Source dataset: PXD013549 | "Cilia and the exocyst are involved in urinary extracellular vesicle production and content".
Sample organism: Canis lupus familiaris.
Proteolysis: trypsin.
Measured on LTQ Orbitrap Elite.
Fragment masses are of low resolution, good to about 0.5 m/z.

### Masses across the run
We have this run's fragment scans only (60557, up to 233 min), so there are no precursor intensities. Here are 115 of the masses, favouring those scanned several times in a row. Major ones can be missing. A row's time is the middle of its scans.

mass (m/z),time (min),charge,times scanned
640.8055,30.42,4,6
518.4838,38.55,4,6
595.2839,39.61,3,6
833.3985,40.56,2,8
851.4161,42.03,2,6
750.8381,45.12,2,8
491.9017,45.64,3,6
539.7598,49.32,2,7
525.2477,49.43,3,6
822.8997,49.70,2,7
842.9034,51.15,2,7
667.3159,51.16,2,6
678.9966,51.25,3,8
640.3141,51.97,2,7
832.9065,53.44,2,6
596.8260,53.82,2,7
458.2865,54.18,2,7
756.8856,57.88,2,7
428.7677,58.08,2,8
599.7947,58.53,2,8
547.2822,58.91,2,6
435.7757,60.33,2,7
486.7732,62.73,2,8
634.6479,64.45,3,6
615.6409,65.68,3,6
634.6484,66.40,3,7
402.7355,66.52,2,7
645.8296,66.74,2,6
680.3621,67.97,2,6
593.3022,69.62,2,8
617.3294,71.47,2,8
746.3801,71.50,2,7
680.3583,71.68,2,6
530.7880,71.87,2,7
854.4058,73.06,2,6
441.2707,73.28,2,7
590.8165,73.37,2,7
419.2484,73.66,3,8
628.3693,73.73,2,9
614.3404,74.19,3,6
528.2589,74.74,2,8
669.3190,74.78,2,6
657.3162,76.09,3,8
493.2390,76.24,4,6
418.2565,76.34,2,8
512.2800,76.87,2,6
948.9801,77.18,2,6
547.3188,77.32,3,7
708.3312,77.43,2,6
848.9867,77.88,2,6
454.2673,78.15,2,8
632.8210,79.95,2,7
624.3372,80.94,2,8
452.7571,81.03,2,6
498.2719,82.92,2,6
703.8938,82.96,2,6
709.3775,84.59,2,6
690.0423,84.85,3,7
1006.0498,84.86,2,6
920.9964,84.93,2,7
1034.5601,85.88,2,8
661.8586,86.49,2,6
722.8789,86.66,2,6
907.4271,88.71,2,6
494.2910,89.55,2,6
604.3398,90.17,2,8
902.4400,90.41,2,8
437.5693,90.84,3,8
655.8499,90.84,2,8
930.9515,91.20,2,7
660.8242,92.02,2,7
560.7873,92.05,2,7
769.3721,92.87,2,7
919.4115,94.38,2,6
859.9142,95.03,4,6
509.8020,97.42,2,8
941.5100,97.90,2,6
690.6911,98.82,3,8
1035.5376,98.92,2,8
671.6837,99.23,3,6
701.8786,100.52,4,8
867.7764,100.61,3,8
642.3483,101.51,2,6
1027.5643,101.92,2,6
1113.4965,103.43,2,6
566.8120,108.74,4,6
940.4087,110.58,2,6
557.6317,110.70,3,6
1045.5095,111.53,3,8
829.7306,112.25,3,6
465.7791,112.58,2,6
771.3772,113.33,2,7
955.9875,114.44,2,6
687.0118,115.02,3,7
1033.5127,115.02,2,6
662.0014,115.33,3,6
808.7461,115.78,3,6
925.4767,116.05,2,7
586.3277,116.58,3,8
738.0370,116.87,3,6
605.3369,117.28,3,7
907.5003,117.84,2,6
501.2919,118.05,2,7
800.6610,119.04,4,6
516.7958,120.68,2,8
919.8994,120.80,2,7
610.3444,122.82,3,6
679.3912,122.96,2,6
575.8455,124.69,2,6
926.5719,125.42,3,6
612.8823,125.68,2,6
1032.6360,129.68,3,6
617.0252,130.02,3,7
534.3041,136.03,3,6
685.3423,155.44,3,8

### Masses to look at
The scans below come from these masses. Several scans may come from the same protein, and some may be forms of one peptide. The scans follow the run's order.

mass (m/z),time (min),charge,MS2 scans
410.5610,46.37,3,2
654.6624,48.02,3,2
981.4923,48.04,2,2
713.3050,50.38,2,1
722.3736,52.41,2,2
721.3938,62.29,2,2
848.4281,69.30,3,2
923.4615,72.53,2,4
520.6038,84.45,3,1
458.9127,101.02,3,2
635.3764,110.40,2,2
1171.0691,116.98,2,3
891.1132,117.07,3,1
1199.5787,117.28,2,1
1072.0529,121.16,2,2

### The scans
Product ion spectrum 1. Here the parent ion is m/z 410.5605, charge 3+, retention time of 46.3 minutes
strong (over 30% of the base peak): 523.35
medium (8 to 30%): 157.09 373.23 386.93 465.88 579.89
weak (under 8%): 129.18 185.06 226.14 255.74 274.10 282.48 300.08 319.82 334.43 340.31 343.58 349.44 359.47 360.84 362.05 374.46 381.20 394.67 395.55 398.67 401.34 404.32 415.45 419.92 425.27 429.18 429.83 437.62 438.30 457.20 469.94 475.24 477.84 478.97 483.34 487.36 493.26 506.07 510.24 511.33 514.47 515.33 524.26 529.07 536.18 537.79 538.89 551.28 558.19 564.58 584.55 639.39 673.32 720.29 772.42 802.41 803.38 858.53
Suggested sequence: ALDKYEHVVR
Chance of being right: 99%
Fragment annotation: {"157.09": "a2 or y1-H2O", "185.06": "b2", "274.10": "y2", "373.23": "y3", "386.93": "y9 3+", "429.18": "b7 2+", "465.88": "y7 2+", "510.24": "y4", "511.33": "y4 isotope", "523.35": "y8 2+", "579.89": "y9 2+", "639.39": "y5", "720.29": "b6", "802.41": "y6", "803.38": "y6 isotope"}

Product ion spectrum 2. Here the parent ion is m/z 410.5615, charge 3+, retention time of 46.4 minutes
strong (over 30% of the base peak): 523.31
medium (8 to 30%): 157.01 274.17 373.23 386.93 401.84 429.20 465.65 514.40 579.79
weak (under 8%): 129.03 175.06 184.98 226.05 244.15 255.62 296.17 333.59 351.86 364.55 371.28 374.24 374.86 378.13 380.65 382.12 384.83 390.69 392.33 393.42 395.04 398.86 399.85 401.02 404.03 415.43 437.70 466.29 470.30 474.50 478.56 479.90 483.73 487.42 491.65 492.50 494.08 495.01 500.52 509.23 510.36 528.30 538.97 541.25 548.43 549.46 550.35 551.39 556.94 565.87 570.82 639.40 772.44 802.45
Same precursor as scan 1 and at about the same time. The peaks in common include that scan's y2, y3, y4, y6, y7 2+, y8 2+, y9 2+ and y9 3+.
Suggested sequence: ALDKYEHVVR
Chance of being right: 99%
Fragment annotation: {"157.01": "y1-H2O or a2", "274.17": "y2", "373.23": "y3", "374.24": "y3 isotope", "386.93": "y9 3+", "401.84": "y6 2+", "429.20": "b7 2+", "465.65": "y7 2+", "510.36": "y4", "514.40": "y8-H2O 2+", "523.31": "y8 2+", "579.79": "y9 2+", "802.45": "y6"}

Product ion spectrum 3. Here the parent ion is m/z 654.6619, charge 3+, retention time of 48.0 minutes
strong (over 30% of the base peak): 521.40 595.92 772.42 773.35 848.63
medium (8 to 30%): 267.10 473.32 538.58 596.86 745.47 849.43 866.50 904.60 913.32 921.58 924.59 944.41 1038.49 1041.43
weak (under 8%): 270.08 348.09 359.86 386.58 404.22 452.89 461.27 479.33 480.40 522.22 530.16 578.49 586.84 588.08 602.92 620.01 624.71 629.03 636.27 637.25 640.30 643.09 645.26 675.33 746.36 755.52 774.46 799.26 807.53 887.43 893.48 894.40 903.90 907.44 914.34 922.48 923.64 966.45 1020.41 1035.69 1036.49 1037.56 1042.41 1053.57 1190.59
Suggested sequence: HEVLKAENPGDPSDLQGR
Chance of being right: 99%
Fragment annotation: {"267.10": "b2", "404.22": "b7 2+", "473.32": "y4", "479.33": "b4", "521.40": "y10 2+", "538.58": "b10 2+", "578.49": "y11 2+", "595.92": "b11 2+", "675.33": "y6", "745.47": "b14 2+", "772.42": "y7", "773.35": "y7 isotope", "807.53": "b7", "848.63": "y16 2+", "887.43": "y8", "893.48": "a8", "913.32": "y17 2+", "921.58": "b8", "922.48": "b8 isotope", "944.41": "y9", "1041.43": "y10", "1042.41": "y10 isotope", "1190.59": "b11"}

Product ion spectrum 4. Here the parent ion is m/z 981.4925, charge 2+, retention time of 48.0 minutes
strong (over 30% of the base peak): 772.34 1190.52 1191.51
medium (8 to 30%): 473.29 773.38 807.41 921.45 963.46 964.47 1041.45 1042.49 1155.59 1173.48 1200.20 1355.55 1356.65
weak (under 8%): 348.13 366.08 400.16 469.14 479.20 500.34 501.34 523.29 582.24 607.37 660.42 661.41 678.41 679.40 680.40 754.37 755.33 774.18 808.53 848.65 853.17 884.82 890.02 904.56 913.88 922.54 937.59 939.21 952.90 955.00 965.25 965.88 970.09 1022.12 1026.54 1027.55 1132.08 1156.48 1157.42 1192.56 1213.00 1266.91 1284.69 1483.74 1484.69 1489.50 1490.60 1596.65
Same neutral mass as scan 3, at another charge and at about the same time. Shared peaks include that scan's b4, b7, b8, b11, y4, y7 and y10.
Suggested sequence: HEVLKAENPGDPSDLQGR
Chance of being right: 99%
Fragment annotation: {"348.13": "b3-H2O", "366.08": "b3", "473.29": "y4", "479.20": "b4", "607.37": "b5", "660.42": "b6-H2O", "678.41": "b6", "754.37": "y7-H2O", "772.34": "y7", "773.38": "y7 isotope", "807.41": "b7", "808.53": "b7 isotope", "921.45": "b8", "922.54": "b8 isotope", "1041.45": "y10", "1042.49": "y10 isotope", "1155.59": "y11", "1156.48": "y11 isotope", "1173.48": "b11-NH3", "1190.52": "b11", "1191.51": "b11 isotope", "1284.69": "y12", "1355.55": "y13", "1483.74": "y14", "1484.69": "y14 isotope"}

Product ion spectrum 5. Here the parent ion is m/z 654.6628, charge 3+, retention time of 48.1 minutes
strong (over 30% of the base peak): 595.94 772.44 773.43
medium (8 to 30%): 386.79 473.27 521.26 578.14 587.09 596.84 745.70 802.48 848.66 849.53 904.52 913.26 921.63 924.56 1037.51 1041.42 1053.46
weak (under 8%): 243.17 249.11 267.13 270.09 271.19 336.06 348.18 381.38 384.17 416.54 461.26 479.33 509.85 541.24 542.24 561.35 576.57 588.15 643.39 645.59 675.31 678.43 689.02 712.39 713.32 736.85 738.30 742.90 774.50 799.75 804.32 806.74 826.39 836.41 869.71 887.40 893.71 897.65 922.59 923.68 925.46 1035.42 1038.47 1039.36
Same precursor as scan 3 and at about the same time. The peaks in common include scan 3's y6, y7, y8, y10, y10 2+, y11 2+, y16 2+ and y17 2+.
Suggested sequence: HEVLKAENPGDPSDLQGR
Chance of being right: 99%
Fragment annotation: {"249.11": "b2-H2O", "267.13": "b2", "348.18": "b3-H2O", "386.79": "y7 2+", "473.27": "y4", "479.33": "b4", "509.85": "b9 2+", "521.26": "y10 2+", "578.14": "y11 2+", "595.94": "b11 2+", "675.31": "y6", "745.70": "b14 2+", "772.44": "y7", "773.43": "y7 isotope", "848.66": "y16 2+", "887.40": "y8", "913.26": "y17 2+", "921.63": "b8", "1041.42": "y10"}

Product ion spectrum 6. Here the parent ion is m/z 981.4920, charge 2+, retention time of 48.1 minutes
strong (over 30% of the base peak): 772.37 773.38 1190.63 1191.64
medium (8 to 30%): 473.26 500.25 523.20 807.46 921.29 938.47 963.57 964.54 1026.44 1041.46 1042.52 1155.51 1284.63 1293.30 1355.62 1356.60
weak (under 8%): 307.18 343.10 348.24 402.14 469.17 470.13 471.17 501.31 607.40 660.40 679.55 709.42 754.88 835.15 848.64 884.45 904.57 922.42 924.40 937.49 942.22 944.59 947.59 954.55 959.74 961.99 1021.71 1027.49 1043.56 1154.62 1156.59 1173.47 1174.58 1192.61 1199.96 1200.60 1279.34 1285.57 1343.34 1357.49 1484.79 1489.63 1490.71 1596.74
The same precursor as scan 4 and at about the same time. Recurring here: scan 4's b8, b11, y4, y7, y10, y11, y12 and y13.
Suggested sequence: HEVLKAENPGDPSDLQGR
Chance of being right: 99%
Fragment annotation: {"343.10": "y3-NH3", "348.24": "b3-H2O", "473.26": "y4", "607.40": "b5", "660.40": "b6-H2O", "772.37": "y7", "773.38": "y7 isotope", "807.46": "b7", "848.64": "y16 2+", "921.29": "b8", "922.42": "b8 isotope", "1041.46": "y10", "1042.52": "y10 isotope", "1155.51": "y11", "1156.59": "y11 isotope", "1173.47": "b11-NH3", "1190.63": "b11", "1191.64": "b11 isotope", "1284.63": "y12", "1285.57": "y12 isotope", "1355.62": "y13", "1489.63": "b14", "1490.71": "b14 isotope", "1596.74": "y15"}

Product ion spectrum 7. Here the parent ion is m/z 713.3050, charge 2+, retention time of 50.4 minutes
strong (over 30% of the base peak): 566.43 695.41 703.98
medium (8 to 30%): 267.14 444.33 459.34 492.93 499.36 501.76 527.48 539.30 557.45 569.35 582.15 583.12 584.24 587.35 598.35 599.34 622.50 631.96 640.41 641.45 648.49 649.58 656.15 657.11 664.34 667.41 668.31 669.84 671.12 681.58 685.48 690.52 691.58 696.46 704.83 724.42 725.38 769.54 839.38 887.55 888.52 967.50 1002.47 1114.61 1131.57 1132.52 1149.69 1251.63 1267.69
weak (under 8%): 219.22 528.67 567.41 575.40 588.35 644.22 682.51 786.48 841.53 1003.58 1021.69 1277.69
Suggested sequence: YMEDYHQFHR
Chance of being right: 99%
Fragment annotation: {"267.14": "a2", "444.33": "y6 2+", "459.34": "y3", "501.76": "y7 2+", "539.30": "b4", "566.43": "y8 2+", "569.35": "y4-H2O", "587.35": "y4", "588.35": "y4 isotope", "631.96": "y9 2+", "703.98": "precursor-H2O 2+", "724.42": "y5", "725.38": "y5 isotope", "839.38": "b6", "887.55": "y6", "888.52": "y6 isotope", "967.50": "b7", "1002.47": "y7", "1003.58": "y7 isotope", "1114.61": "b8 or y8-NH3", "1131.57": "y8", "1132.52": "y8 isotope", "1251.63": "b9"}

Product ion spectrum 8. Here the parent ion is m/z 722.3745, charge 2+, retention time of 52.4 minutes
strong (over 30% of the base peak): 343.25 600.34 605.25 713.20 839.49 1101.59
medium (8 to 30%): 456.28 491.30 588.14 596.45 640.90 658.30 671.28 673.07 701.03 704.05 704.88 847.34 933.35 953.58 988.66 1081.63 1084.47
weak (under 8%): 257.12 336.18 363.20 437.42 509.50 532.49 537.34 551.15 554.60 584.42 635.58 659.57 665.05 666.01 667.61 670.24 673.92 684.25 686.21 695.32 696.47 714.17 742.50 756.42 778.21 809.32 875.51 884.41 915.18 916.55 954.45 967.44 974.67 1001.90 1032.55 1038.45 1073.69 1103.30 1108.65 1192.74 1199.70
Suggested sequence: YAQQNPASQLPAR
Chance of being right: 99%
Fragment annotation: {"343.25": "y3", "363.20": "b3", "456.28": "y4", "491.30": "b4", "584.42": "y5", "588.14": "b5-NH3", "596.45": "y11-H2O 2+", "605.25": "b5", "640.90": "y12 2+", "671.28": "y6", "713.20": "precursor-H2O 2+", "742.50": "y7", "756.42": "b7-NH3", "839.49": "y8", "953.58": "y9", "954.45": "y9 isotope", "988.66": "b9", "1081.63": "y10", "1084.47": "b10-NH3", "1101.59": "b10", "1192.74": "y11-NH3"}

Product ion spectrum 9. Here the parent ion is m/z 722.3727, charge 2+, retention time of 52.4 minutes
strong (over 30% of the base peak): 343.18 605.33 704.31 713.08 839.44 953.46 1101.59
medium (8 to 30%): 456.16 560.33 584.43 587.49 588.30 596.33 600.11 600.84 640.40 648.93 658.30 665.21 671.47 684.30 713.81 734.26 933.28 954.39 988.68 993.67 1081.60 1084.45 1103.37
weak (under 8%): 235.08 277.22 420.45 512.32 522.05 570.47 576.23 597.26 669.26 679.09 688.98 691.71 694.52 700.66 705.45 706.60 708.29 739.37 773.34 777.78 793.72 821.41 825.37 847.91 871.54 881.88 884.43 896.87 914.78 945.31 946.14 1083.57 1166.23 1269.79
Same precursor as scan 8 and at about the same time. Shared peaks include that scan's b10, y3, y4, y5, y6, y8, y9 and y10.
Suggested sequence: YAQQNPASQLPAR
Chance of being right: 99%
Fragment annotation: {"235.08": "b2", "343.18": "y3", "420.45": "y8 2+", "456.16": "y4", "584.43": "y5", "596.33": "y11-H2O 2+", "605.33": "b5", "671.47": "y6", "684.30": "b6-H2O", "713.08": "precursor-H2O 2+", "773.34": "b7", "821.41": "y8-H2O", "839.44": "y8", "953.46": "y9", "954.39": "y9 isotope", "988.68": "b9", "1081.60": "y10", "1083.57": "b10-H2O", "1084.45": "b10-NH3", "1101.59": "b10", "1269.79": "b12"}

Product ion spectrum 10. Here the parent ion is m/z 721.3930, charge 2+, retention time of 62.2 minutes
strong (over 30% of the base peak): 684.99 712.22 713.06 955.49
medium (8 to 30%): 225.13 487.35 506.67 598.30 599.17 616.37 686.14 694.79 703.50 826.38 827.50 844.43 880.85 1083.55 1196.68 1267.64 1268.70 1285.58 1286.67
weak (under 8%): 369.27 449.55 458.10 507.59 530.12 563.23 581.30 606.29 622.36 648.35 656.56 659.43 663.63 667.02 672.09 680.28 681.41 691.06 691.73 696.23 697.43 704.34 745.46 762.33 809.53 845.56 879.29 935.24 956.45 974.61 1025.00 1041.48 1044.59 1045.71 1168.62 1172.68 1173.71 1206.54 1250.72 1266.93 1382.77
Suggested sequence: RIQAEVEEQLAR
Chance of being right: 99%
Fragment annotation: {"487.35": "y4 or y8 2+", "581.30": "b5-NH3", "598.30": "b5", "616.37": "y5", "680.28": "b6-NH3", "697.43": "b6", "712.22": "precursor-H2O 2+", "745.46": "y6", "809.53": "b7-NH3", "826.38": "b7", "827.50": "b7 isotope", "844.43": "y7", "845.56": "y7 isotope", "955.49": "b8", "1044.59": "y9", "1083.55": "b9", "1168.62": "a10", "1172.68": "y10", "1173.71": "y10 isotope", "1196.68": "b10", "1250.72": "b11-NH3", "1267.64": "b11", "1268.70": "b11 isotope", "1285.58": "y11", "1286.67": "y11 isotope"}

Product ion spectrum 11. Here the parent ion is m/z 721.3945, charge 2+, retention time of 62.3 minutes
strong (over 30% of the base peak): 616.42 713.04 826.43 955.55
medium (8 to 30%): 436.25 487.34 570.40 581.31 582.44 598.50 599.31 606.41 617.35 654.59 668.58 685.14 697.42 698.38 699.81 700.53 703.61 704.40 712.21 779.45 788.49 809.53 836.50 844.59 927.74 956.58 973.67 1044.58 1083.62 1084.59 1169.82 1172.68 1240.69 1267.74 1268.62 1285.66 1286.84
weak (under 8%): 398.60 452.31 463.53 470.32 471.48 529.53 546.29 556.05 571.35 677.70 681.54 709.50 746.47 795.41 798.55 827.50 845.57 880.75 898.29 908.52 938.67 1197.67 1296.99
Same precursor as scan 10 and at about the same time. The peaks in common include that scan's b8, b9, b11, y5, y7, y9, y10 and y11.
Suggested sequence: RIQAEVEEQLAR
Chance of being right: 99%
Fragment annotation: {"452.31": "b4-NH3", "470.32": "y4-NH3", "487.34": "y4", "570.40": "a5", "581.31": "b5-NH3", "598.50": "b5", "616.42": "y5", "617.35": "y5 isotope", "697.42": "b6", "798.55": "a7", "809.53": "b7-NH3", "826.43": "b7", "844.59": "y7", "845.57": "y7 isotope", "938.67": "b8-NH3", "955.55": "b8", "973.67": "y8", "1044.58": "y9", "1083.62": "b9", "1084.59": "b9 isotope", "1172.68": "y10", "1267.74": "b11", "1268.62": "b11 isotope", "1285.66": "y11", "1286.84": "y11 isotope"}

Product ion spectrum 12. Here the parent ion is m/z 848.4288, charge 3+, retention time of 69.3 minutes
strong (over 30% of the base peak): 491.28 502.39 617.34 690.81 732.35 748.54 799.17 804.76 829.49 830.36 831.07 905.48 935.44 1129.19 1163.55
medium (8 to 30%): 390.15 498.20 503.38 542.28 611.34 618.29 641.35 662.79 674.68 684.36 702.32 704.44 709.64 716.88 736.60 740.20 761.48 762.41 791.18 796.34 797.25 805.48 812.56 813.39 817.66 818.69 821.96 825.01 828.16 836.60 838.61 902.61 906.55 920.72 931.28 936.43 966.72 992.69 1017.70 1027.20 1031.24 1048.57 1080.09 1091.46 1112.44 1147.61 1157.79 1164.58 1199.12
Suggested sequence: (cam)-KTPVKEPNSENVDISSGGGVTGWK
Chance of being right: 50%
Runners-up: K(cam)TPVKEPNSENVDISSGGGVTGWK, probability 15%
Fragment annotation (top candidate): {"390.15": "y3", "491.28": "y4", "611.34": "b5", "641.35": "b11 2+", "690.81": "b12 2+", "704.44": "y7", "748.54": "b13 2+", "761.48": "y8", "804.76": "b14 2+", "902.61": "y18 2+", "920.72": "b17 2+", "935.44": "y10", "936.43": "y10 isotope", "1027.20": "b20 2+", "1031.24": "y20 2+", "1048.57": "y11", "1129.19": "y22 2+", "1163.55": "y12", "1164.58": "y12 isotope", "1199.12": "b23 2+"}

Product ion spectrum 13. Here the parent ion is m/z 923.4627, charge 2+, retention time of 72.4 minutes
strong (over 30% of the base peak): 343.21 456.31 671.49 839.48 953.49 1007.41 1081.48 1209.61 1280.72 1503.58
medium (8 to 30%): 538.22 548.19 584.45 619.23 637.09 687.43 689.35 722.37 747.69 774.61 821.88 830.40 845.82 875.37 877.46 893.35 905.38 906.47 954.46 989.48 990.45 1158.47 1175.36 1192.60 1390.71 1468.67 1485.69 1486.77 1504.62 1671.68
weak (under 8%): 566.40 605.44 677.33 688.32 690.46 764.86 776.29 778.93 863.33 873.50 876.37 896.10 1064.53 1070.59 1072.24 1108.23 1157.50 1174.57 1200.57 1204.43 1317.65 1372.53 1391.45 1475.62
Against scan 8, this peptide measures about 402.18 Da heavier. Recurring here: that scan's y3, y4, y5, y6, y8, y9 and y10. Shifted by that mass: that scan's b4 to 893.35 (b8 here), b5 to 1007.41 (b9 here), b9 to 1390.71 (b13 here), b10 to 1503.58 (b14 here).
Suggested sequence: SVTDYAQQNPASQLPAR
Chance of being right: 99%
Fragment annotation: {"343.21": "y3", "456.31": "y4", "538.22": "a5", "548.19": "b5-H2O", "584.45": "y5", "605.44": "y11 2+", "619.23": "b6-H2O", "637.09": "b6", "671.49": "y6", "722.37": "y13 2+", "830.40": "y15 2+", "839.48": "y8", "875.37": "b8-H2O", "893.35": "b8", "953.49": "y9", "954.46": "y9 isotope", "989.48": "b9-H2O", "990.45": "b9-NH3", "1007.41": "b9", "1064.53": "y10-NH3", "1081.48": "y10", "1157.50": "b11-H2O", "1158.47": "b11-NH3", "1175.36": "b11", "1192.60": "y11-NH3", "1209.61": "y11", "1280.72": "y12", "1372.53": "b13-H2O", "1390.71": "b13", "1475.62": "a14", "1485.69": "b14-H2O", "1486.77": "b14-H2O isotope", "1503.58": "b14", "1504.62": "b14 isotope", "1671.68": "b16"}

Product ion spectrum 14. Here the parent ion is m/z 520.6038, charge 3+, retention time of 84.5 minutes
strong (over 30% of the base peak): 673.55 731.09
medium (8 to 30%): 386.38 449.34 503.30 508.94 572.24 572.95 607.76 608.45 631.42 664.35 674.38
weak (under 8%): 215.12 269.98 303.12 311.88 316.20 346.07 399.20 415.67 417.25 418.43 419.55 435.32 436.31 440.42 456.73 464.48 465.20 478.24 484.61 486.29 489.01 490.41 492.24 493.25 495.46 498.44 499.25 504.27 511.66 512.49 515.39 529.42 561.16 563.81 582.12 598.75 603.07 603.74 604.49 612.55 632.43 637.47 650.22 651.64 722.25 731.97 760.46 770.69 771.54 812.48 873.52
Suggested sequence: VDMANRLEQSLQR
Chance of being right: 99%
Fragment annotation: {"215.12": "b2", "303.12": "y2", "346.07": "b3", "417.25": "b4", "449.34": "y11 3+", "503.30": "y4", "504.27": "y4 isotope", "572.24": "y9 2+", "572.95": "b10 2+", "607.76": "y10 2+", "631.42": "y5", "632.43": "y5 isotope", "664.35": "y11-H2O 2+", "673.55": "y11 2+", "731.09": "y12 2+", "760.46": "y6", "873.52": "y7"}

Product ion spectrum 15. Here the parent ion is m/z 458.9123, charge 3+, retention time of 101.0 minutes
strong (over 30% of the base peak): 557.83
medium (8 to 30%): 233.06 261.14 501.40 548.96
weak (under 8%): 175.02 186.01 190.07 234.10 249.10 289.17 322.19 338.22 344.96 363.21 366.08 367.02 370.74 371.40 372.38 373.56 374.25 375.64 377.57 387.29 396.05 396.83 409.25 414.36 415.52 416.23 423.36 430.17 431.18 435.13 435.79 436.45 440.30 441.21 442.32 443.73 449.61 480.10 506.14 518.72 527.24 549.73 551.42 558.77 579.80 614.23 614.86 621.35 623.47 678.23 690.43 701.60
Suggested sequence: FLLDHQGELFR
Chance of being right: 99%
Fragment annotation: {"233.06": "a2", "261.14": "b2", "374.25": "b3", "443.73": "y7 2+", "501.40": "y8 2+", "548.96": "y9-H2O 2+", "557.83": "y9 2+", "614.23": "y10 2+", "621.35": "y5"}

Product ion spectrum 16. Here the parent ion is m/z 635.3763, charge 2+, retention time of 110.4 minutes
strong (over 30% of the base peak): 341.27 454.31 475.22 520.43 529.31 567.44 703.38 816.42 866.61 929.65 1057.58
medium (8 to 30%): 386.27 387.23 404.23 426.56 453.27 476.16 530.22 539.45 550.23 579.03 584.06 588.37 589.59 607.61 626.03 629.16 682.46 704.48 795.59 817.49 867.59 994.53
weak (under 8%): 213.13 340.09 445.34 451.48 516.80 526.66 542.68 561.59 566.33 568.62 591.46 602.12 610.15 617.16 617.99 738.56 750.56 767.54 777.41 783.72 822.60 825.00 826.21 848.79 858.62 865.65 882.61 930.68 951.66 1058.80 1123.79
Suggested sequence: LVQLLDLAQEK
Chance of being right: 99%
Fragment annotation: {"213.13": "b2", "341.27": "b3", "386.27": "y3-H2O", "387.23": "y3-NH3", "404.23": "y3", "454.31": "b4", "475.22": "y4", "476.16": "y4 isotope", "520.43": "y9-H2O 2+", "529.31": "y9 2+", "539.45": "a5", "567.44": "b5", "568.62": "b5 isotope", "579.03": "y10 2+", "588.37": "y5", "682.46": "b6", "703.38": "y6", "704.48": "y6 isotope", "767.54": "a7", "795.59": "b7", "816.42": "y7", "817.49": "y7 isotope", "866.61": "b8", "867.59": "b8 isotope", "929.65": "y8", "930.68": "y8 isotope", "994.53": "b9", "1057.58": "y9", "1123.79": "b10"}

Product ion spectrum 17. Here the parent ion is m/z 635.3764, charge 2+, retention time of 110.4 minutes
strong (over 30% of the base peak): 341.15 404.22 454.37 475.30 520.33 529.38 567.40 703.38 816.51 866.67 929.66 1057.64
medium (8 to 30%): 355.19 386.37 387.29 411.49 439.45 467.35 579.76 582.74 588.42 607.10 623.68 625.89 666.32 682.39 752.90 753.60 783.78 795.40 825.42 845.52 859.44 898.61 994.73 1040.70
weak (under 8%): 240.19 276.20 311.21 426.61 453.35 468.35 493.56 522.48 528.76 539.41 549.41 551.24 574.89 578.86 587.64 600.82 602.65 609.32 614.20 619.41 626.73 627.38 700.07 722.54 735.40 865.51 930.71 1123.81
The same precursor as scan 16 and at about the same time. Recurring here: that scan's y4, y5, y6, y7, y8, y9, y9 2+ and y10 2+.
Suggested sequence: LVQLLDLAQEK
Chance of being right: 99%
Fragment annotation: {"276.20": "y2", "341.15": "b3", "404.22": "y3", "454.37": "b4", "475.30": "y4", "529.38": "y9 2+", "539.41": "a5", "549.41": "b5-H2O", "567.40": "b5", "578.86": "y10 2+", "588.42": "y5", "682.39": "b6", "703.38": "y6", "795.40": "b7", "816.51": "y7", "866.67": "b8", "929.66": "y8", "930.71": "y8 isotope", "994.73": "b9", "1057.64": "y9", "1123.81": "b10"}

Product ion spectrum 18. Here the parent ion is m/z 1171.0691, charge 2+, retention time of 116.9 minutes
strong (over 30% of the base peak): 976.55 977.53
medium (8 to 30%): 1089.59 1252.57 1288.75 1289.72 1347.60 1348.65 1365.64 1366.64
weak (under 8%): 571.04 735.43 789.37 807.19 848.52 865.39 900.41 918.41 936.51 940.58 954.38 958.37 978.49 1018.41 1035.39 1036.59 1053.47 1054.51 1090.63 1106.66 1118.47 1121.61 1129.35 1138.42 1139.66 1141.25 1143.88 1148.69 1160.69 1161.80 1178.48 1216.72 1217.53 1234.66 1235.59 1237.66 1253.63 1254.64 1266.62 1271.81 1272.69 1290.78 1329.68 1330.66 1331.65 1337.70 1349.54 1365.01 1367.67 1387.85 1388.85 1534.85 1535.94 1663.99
Suggested sequence: STAEC(cam)EEFVQALPGSSSTSLLK
Chance of being right: 90%
Fragment annotation: {"735.43": "y7", "936.51": "b8-H2O", "976.55": "y10", "977.53": "y10 isotope", "1035.39": "b9-H2O", "1036.59": "b9-H2O isotope", "1053.47": "b9", "1054.51": "b9 isotope", "1089.59": "y11", "1090.63": "y11 isotope", "1160.69": "y12", "1161.80": "y12 isotope", "1234.66": "b11-H2O", "1252.57": "b11", "1253.63": "b11 isotope", "1271.81": "y13-NH3", "1272.69": "y13-NH3 isotope", "1288.75": "y13", "1289.72": "y13 isotope", "1347.60": "b12-H2O", "1365.64": "b12", "1366.64": "b12 isotope", "1387.85": "y14", "1388.85": "y14 isotope", "1534.85": "y15", "1535.94": "y15 isotope"}

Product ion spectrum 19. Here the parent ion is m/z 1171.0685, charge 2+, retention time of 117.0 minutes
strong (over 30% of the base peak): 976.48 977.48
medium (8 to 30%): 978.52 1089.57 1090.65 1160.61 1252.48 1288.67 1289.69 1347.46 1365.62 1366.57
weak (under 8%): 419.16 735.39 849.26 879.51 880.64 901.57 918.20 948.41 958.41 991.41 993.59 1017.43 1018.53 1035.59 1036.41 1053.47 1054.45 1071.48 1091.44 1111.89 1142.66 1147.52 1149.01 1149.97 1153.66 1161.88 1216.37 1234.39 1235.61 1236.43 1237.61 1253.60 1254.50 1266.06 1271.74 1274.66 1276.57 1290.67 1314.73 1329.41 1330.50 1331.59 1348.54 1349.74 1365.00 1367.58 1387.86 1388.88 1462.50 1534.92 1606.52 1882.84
Same precursor as scan 18 and at about the same time. The peaks in common include that scan's b11, b12, y7, y10, y11, y12, y13 and y14.
Suggested sequence: STAEC(cam)EEFVQALPGSSSTSLLK
Chance of being right: 90%
Fragment annotation: {"735.39": "y7", "879.51": "y9", "958.41": "y10-H2O", "976.48": "y10", "977.48": "y10 isotope", "1053.47": "b9", "1054.45": "b9 isotope", "1089.57": "y11", "1090.65": "y11 isotope", "1142.66": "y12-H2O", "1160.61": "y12", "1234.39": "b11-H2O", "1252.48": "b11", "1253.60": "b11 isotope", "1271.74": "y13-NH3", "1288.67": "y13", "1289.69": "y13 isotope", "1347.46": "b12-H2O", "1365.62": "b12", "1366.57": "b12 isotope", "1387.86": "y14", "1388.88": "y14 isotope", "1462.50": "b13"}

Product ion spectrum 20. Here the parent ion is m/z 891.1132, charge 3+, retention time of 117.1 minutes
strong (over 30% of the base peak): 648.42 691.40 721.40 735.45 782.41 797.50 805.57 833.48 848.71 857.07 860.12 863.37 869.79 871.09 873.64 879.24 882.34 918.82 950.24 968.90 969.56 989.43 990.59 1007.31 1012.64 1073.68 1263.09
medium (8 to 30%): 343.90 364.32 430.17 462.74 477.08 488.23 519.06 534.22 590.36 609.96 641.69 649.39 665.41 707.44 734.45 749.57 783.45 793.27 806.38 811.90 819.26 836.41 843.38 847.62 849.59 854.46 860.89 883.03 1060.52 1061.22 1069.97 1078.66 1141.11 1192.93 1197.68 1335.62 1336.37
Suggested sequence: VVAGVLHLGNIDFEEAGNTSGGC(cam)NLK
Chance of being right: 90%
Fragment annotation: {"534.22": "y4", "648.42": "y6", "649.39": "y6 isotope", "735.45": "y7", "749.57": "y21 3+", "782.41": "y22 3+", "797.50": "b15 2+", "836.41": "y8", "847.62": "y16-H2O 2+", "918.82": "b18 2+", "950.24": "y9", "968.90": "b19 2+", "1007.31": "y10", "1012.64": "b20 2+", "1060.52": "y11-H2O or b22-H2O 2+", "1069.97": "b22 2+", "1073.68": "b11", "1078.66": "y11", "1197.68": "b24-H2O 2+", "1263.09": "b25 2+", "1335.62": "b13"}

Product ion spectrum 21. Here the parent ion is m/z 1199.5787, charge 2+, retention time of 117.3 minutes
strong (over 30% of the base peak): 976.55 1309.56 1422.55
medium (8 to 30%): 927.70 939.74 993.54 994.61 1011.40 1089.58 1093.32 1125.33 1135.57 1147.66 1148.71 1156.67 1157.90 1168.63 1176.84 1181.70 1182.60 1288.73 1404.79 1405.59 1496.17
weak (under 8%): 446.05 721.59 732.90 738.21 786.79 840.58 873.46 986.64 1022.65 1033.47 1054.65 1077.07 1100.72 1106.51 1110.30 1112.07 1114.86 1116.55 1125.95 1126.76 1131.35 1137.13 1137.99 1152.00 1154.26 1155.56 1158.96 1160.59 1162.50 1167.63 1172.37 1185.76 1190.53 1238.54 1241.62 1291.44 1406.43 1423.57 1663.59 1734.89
Suggested sequence: (cam)-STAEC(cam)EEFVQALPGSSSTSLLK
Chance of being right: 35%
Fragment annotation: {"976.55": "y10", "1011.40": "b8", "1077.07": "y20 2+", "1089.58": "y11", "1160.59": "y12", "1238.54": "b10", "1288.73": "y13", "1309.56": "b11", "1405.59": "b12-NH3", "1406.43": "b12-NH3 isotope", "1422.55": "b12", "1423.57": "b12 isotope"}

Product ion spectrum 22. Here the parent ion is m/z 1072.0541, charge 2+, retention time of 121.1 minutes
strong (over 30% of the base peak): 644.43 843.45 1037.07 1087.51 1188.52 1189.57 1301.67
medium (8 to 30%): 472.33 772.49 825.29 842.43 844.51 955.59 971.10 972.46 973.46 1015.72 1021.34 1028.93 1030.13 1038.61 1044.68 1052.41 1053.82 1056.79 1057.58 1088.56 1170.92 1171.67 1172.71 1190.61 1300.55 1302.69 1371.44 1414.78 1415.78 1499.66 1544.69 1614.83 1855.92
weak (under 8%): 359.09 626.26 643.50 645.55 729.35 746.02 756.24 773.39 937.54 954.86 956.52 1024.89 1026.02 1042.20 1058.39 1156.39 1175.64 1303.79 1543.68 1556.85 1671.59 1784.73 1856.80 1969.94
Suggested sequence: IAQSEAELITDEAQGDLALR
Chance of being right: 99%
Fragment annotation: {"359.09": "y3", "472.33": "y4", "626.26": "y6-H2O", "644.43": "y6", "645.55": "y6 isotope", "729.35": "b7", "772.49": "y7", "773.39": "y7 isotope", "825.29": "b8-NH3", "842.43": "b8", "843.45": "y8", "844.51": "y8 isotope", "937.54": "b9-H2O", "955.59": "b9", "956.52": "b9 isotope", "971.10": "y18-H2O 2+", "972.46": "y9", "973.46": "y9 isotope", "1015.72": "y19 2+", "1038.61": "b10-H2O", "1087.51": "y10", "1088.56": "y10 isotope", "1171.67": "b11", "1172.71": "b11 isotope", "1188.52": "y11", "1189.57": "y11 isotope", "1300.55": "b12", "1301.67": "y12", "1302.69": "y12 isotope", "1414.78": "y13", "1415.78": "y13 isotope", "1499.66": "b14", "1543.68": "y14", "1556.85": "b15", "1614.83": "y15", "1784.73": "b17", "1855.92": "b18", "1856.80": "b18 isotope"}

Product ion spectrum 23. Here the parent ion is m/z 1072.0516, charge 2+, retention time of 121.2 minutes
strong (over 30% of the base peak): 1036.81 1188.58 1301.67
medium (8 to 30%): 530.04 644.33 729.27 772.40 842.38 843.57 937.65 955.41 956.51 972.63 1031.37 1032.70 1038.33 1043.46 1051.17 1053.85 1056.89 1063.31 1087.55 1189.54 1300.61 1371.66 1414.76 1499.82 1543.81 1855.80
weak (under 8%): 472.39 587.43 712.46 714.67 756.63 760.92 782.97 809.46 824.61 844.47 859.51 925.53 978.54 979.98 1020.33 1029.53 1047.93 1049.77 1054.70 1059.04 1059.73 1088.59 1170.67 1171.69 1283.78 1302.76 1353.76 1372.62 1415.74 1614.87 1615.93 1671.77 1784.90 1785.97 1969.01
The same precursor as scan 22 and at about the same time. Shared peaks include that scan's y8, y9, y10, y11, y12, y13, y14 and y15.
Suggested sequence: IAQSEAELITDEAQGDLALR
Chance of being right: 99%
Fragment annotation: {"472.39": "y4", "587.43": "y5", "644.33": "y6", "729.27": "b7", "772.40": "y7", "842.38": "b8", "843.57": "y8", "844.47": "y8 isotope", "955.41": "b9 or y9-NH3", "972.63": "y9", "979.98": "y18 2+", "1063.31": "precursor-H2O 2+", "1087.55": "y10", "1088.59": "y10 isotope", "1170.67": "y11-H2O", "1188.58": "y11", "1189.54": "y11 isotope", "1300.61": "b12", "1301.67": "y12", "1302.76": "y12 isotope", "1353.76": "b13-H2O", "1371.66": "b13", "1372.62": "b13 isotope", "1414.76": "y13", "1415.74": "y13 isotope", "1499.82": "b14", "1543.81": "y14", "1614.87": "y15", "1615.93": "y15 isotope", "1671.77": "b16", "1784.90": "b17", "1785.97": "b17 isotope", "1855.80": "b18", "1969.01": "b19"}

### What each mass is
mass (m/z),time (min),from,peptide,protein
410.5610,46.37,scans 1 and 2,ALDKYEHVVR,PPL
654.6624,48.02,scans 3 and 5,HEVLKAENPGDPSDLQGR,PPL
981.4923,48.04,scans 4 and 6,HEVLKAENPGDPSDLQGR,PPL
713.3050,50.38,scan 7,YMEDYHQFHR,PPL
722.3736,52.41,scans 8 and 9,YAQQNPASQLPAR,MYO6
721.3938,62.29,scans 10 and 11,RIQAEVEEQLAR,MYO6
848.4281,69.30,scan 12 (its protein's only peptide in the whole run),(cam)-KTPVKEPNSENVDISSGGGVTGWK (uncertain),"RAB10, if the peptide is right (rests on one peptide)"
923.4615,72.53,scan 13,SVTDYAQQNPASQLPAR,MYO6
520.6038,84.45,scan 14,VDMANRLEQSLQR,PPL
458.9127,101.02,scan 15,FLLDHQGELFR,ARHGAP1
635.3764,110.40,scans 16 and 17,LVQLLDLAQEK,PPL
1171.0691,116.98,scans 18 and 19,STAEC(cam)EEFVQALPGSSSTSLLK,PPL
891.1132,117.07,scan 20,VVAGVLHLGNIDFEEAGNTSGGC(cam)NLK,MYO6
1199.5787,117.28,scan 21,(cam)-STAEC(cam)EEFVQALPGSSSTSLLK (only a guess),"PPL, if the peptide is right"
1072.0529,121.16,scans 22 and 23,IAQSEAELITDEAQGDLALR,MYO6

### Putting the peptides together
- Scans 1, 2, 3, 4, 5, 6, 7, 14, 16, 17, 18 and 19: 6 peptides of Periplakin (PPL, A0A8I3P0I4). These scans cover residues 326-335, 378-387, 496-513, 574-595 and 608-631 of its 1763 residues. Scan 21 may belong here too.
- Scans 8, 9, 10, 11, 13, 20, 22 and 23: 5 peptides of Unconventional myosin-VI (MYO6, A0A8P0T9C5). These scans cover residues 340-365, 980-991, 1016-1035 and 1142-1158 of its 1285 residues.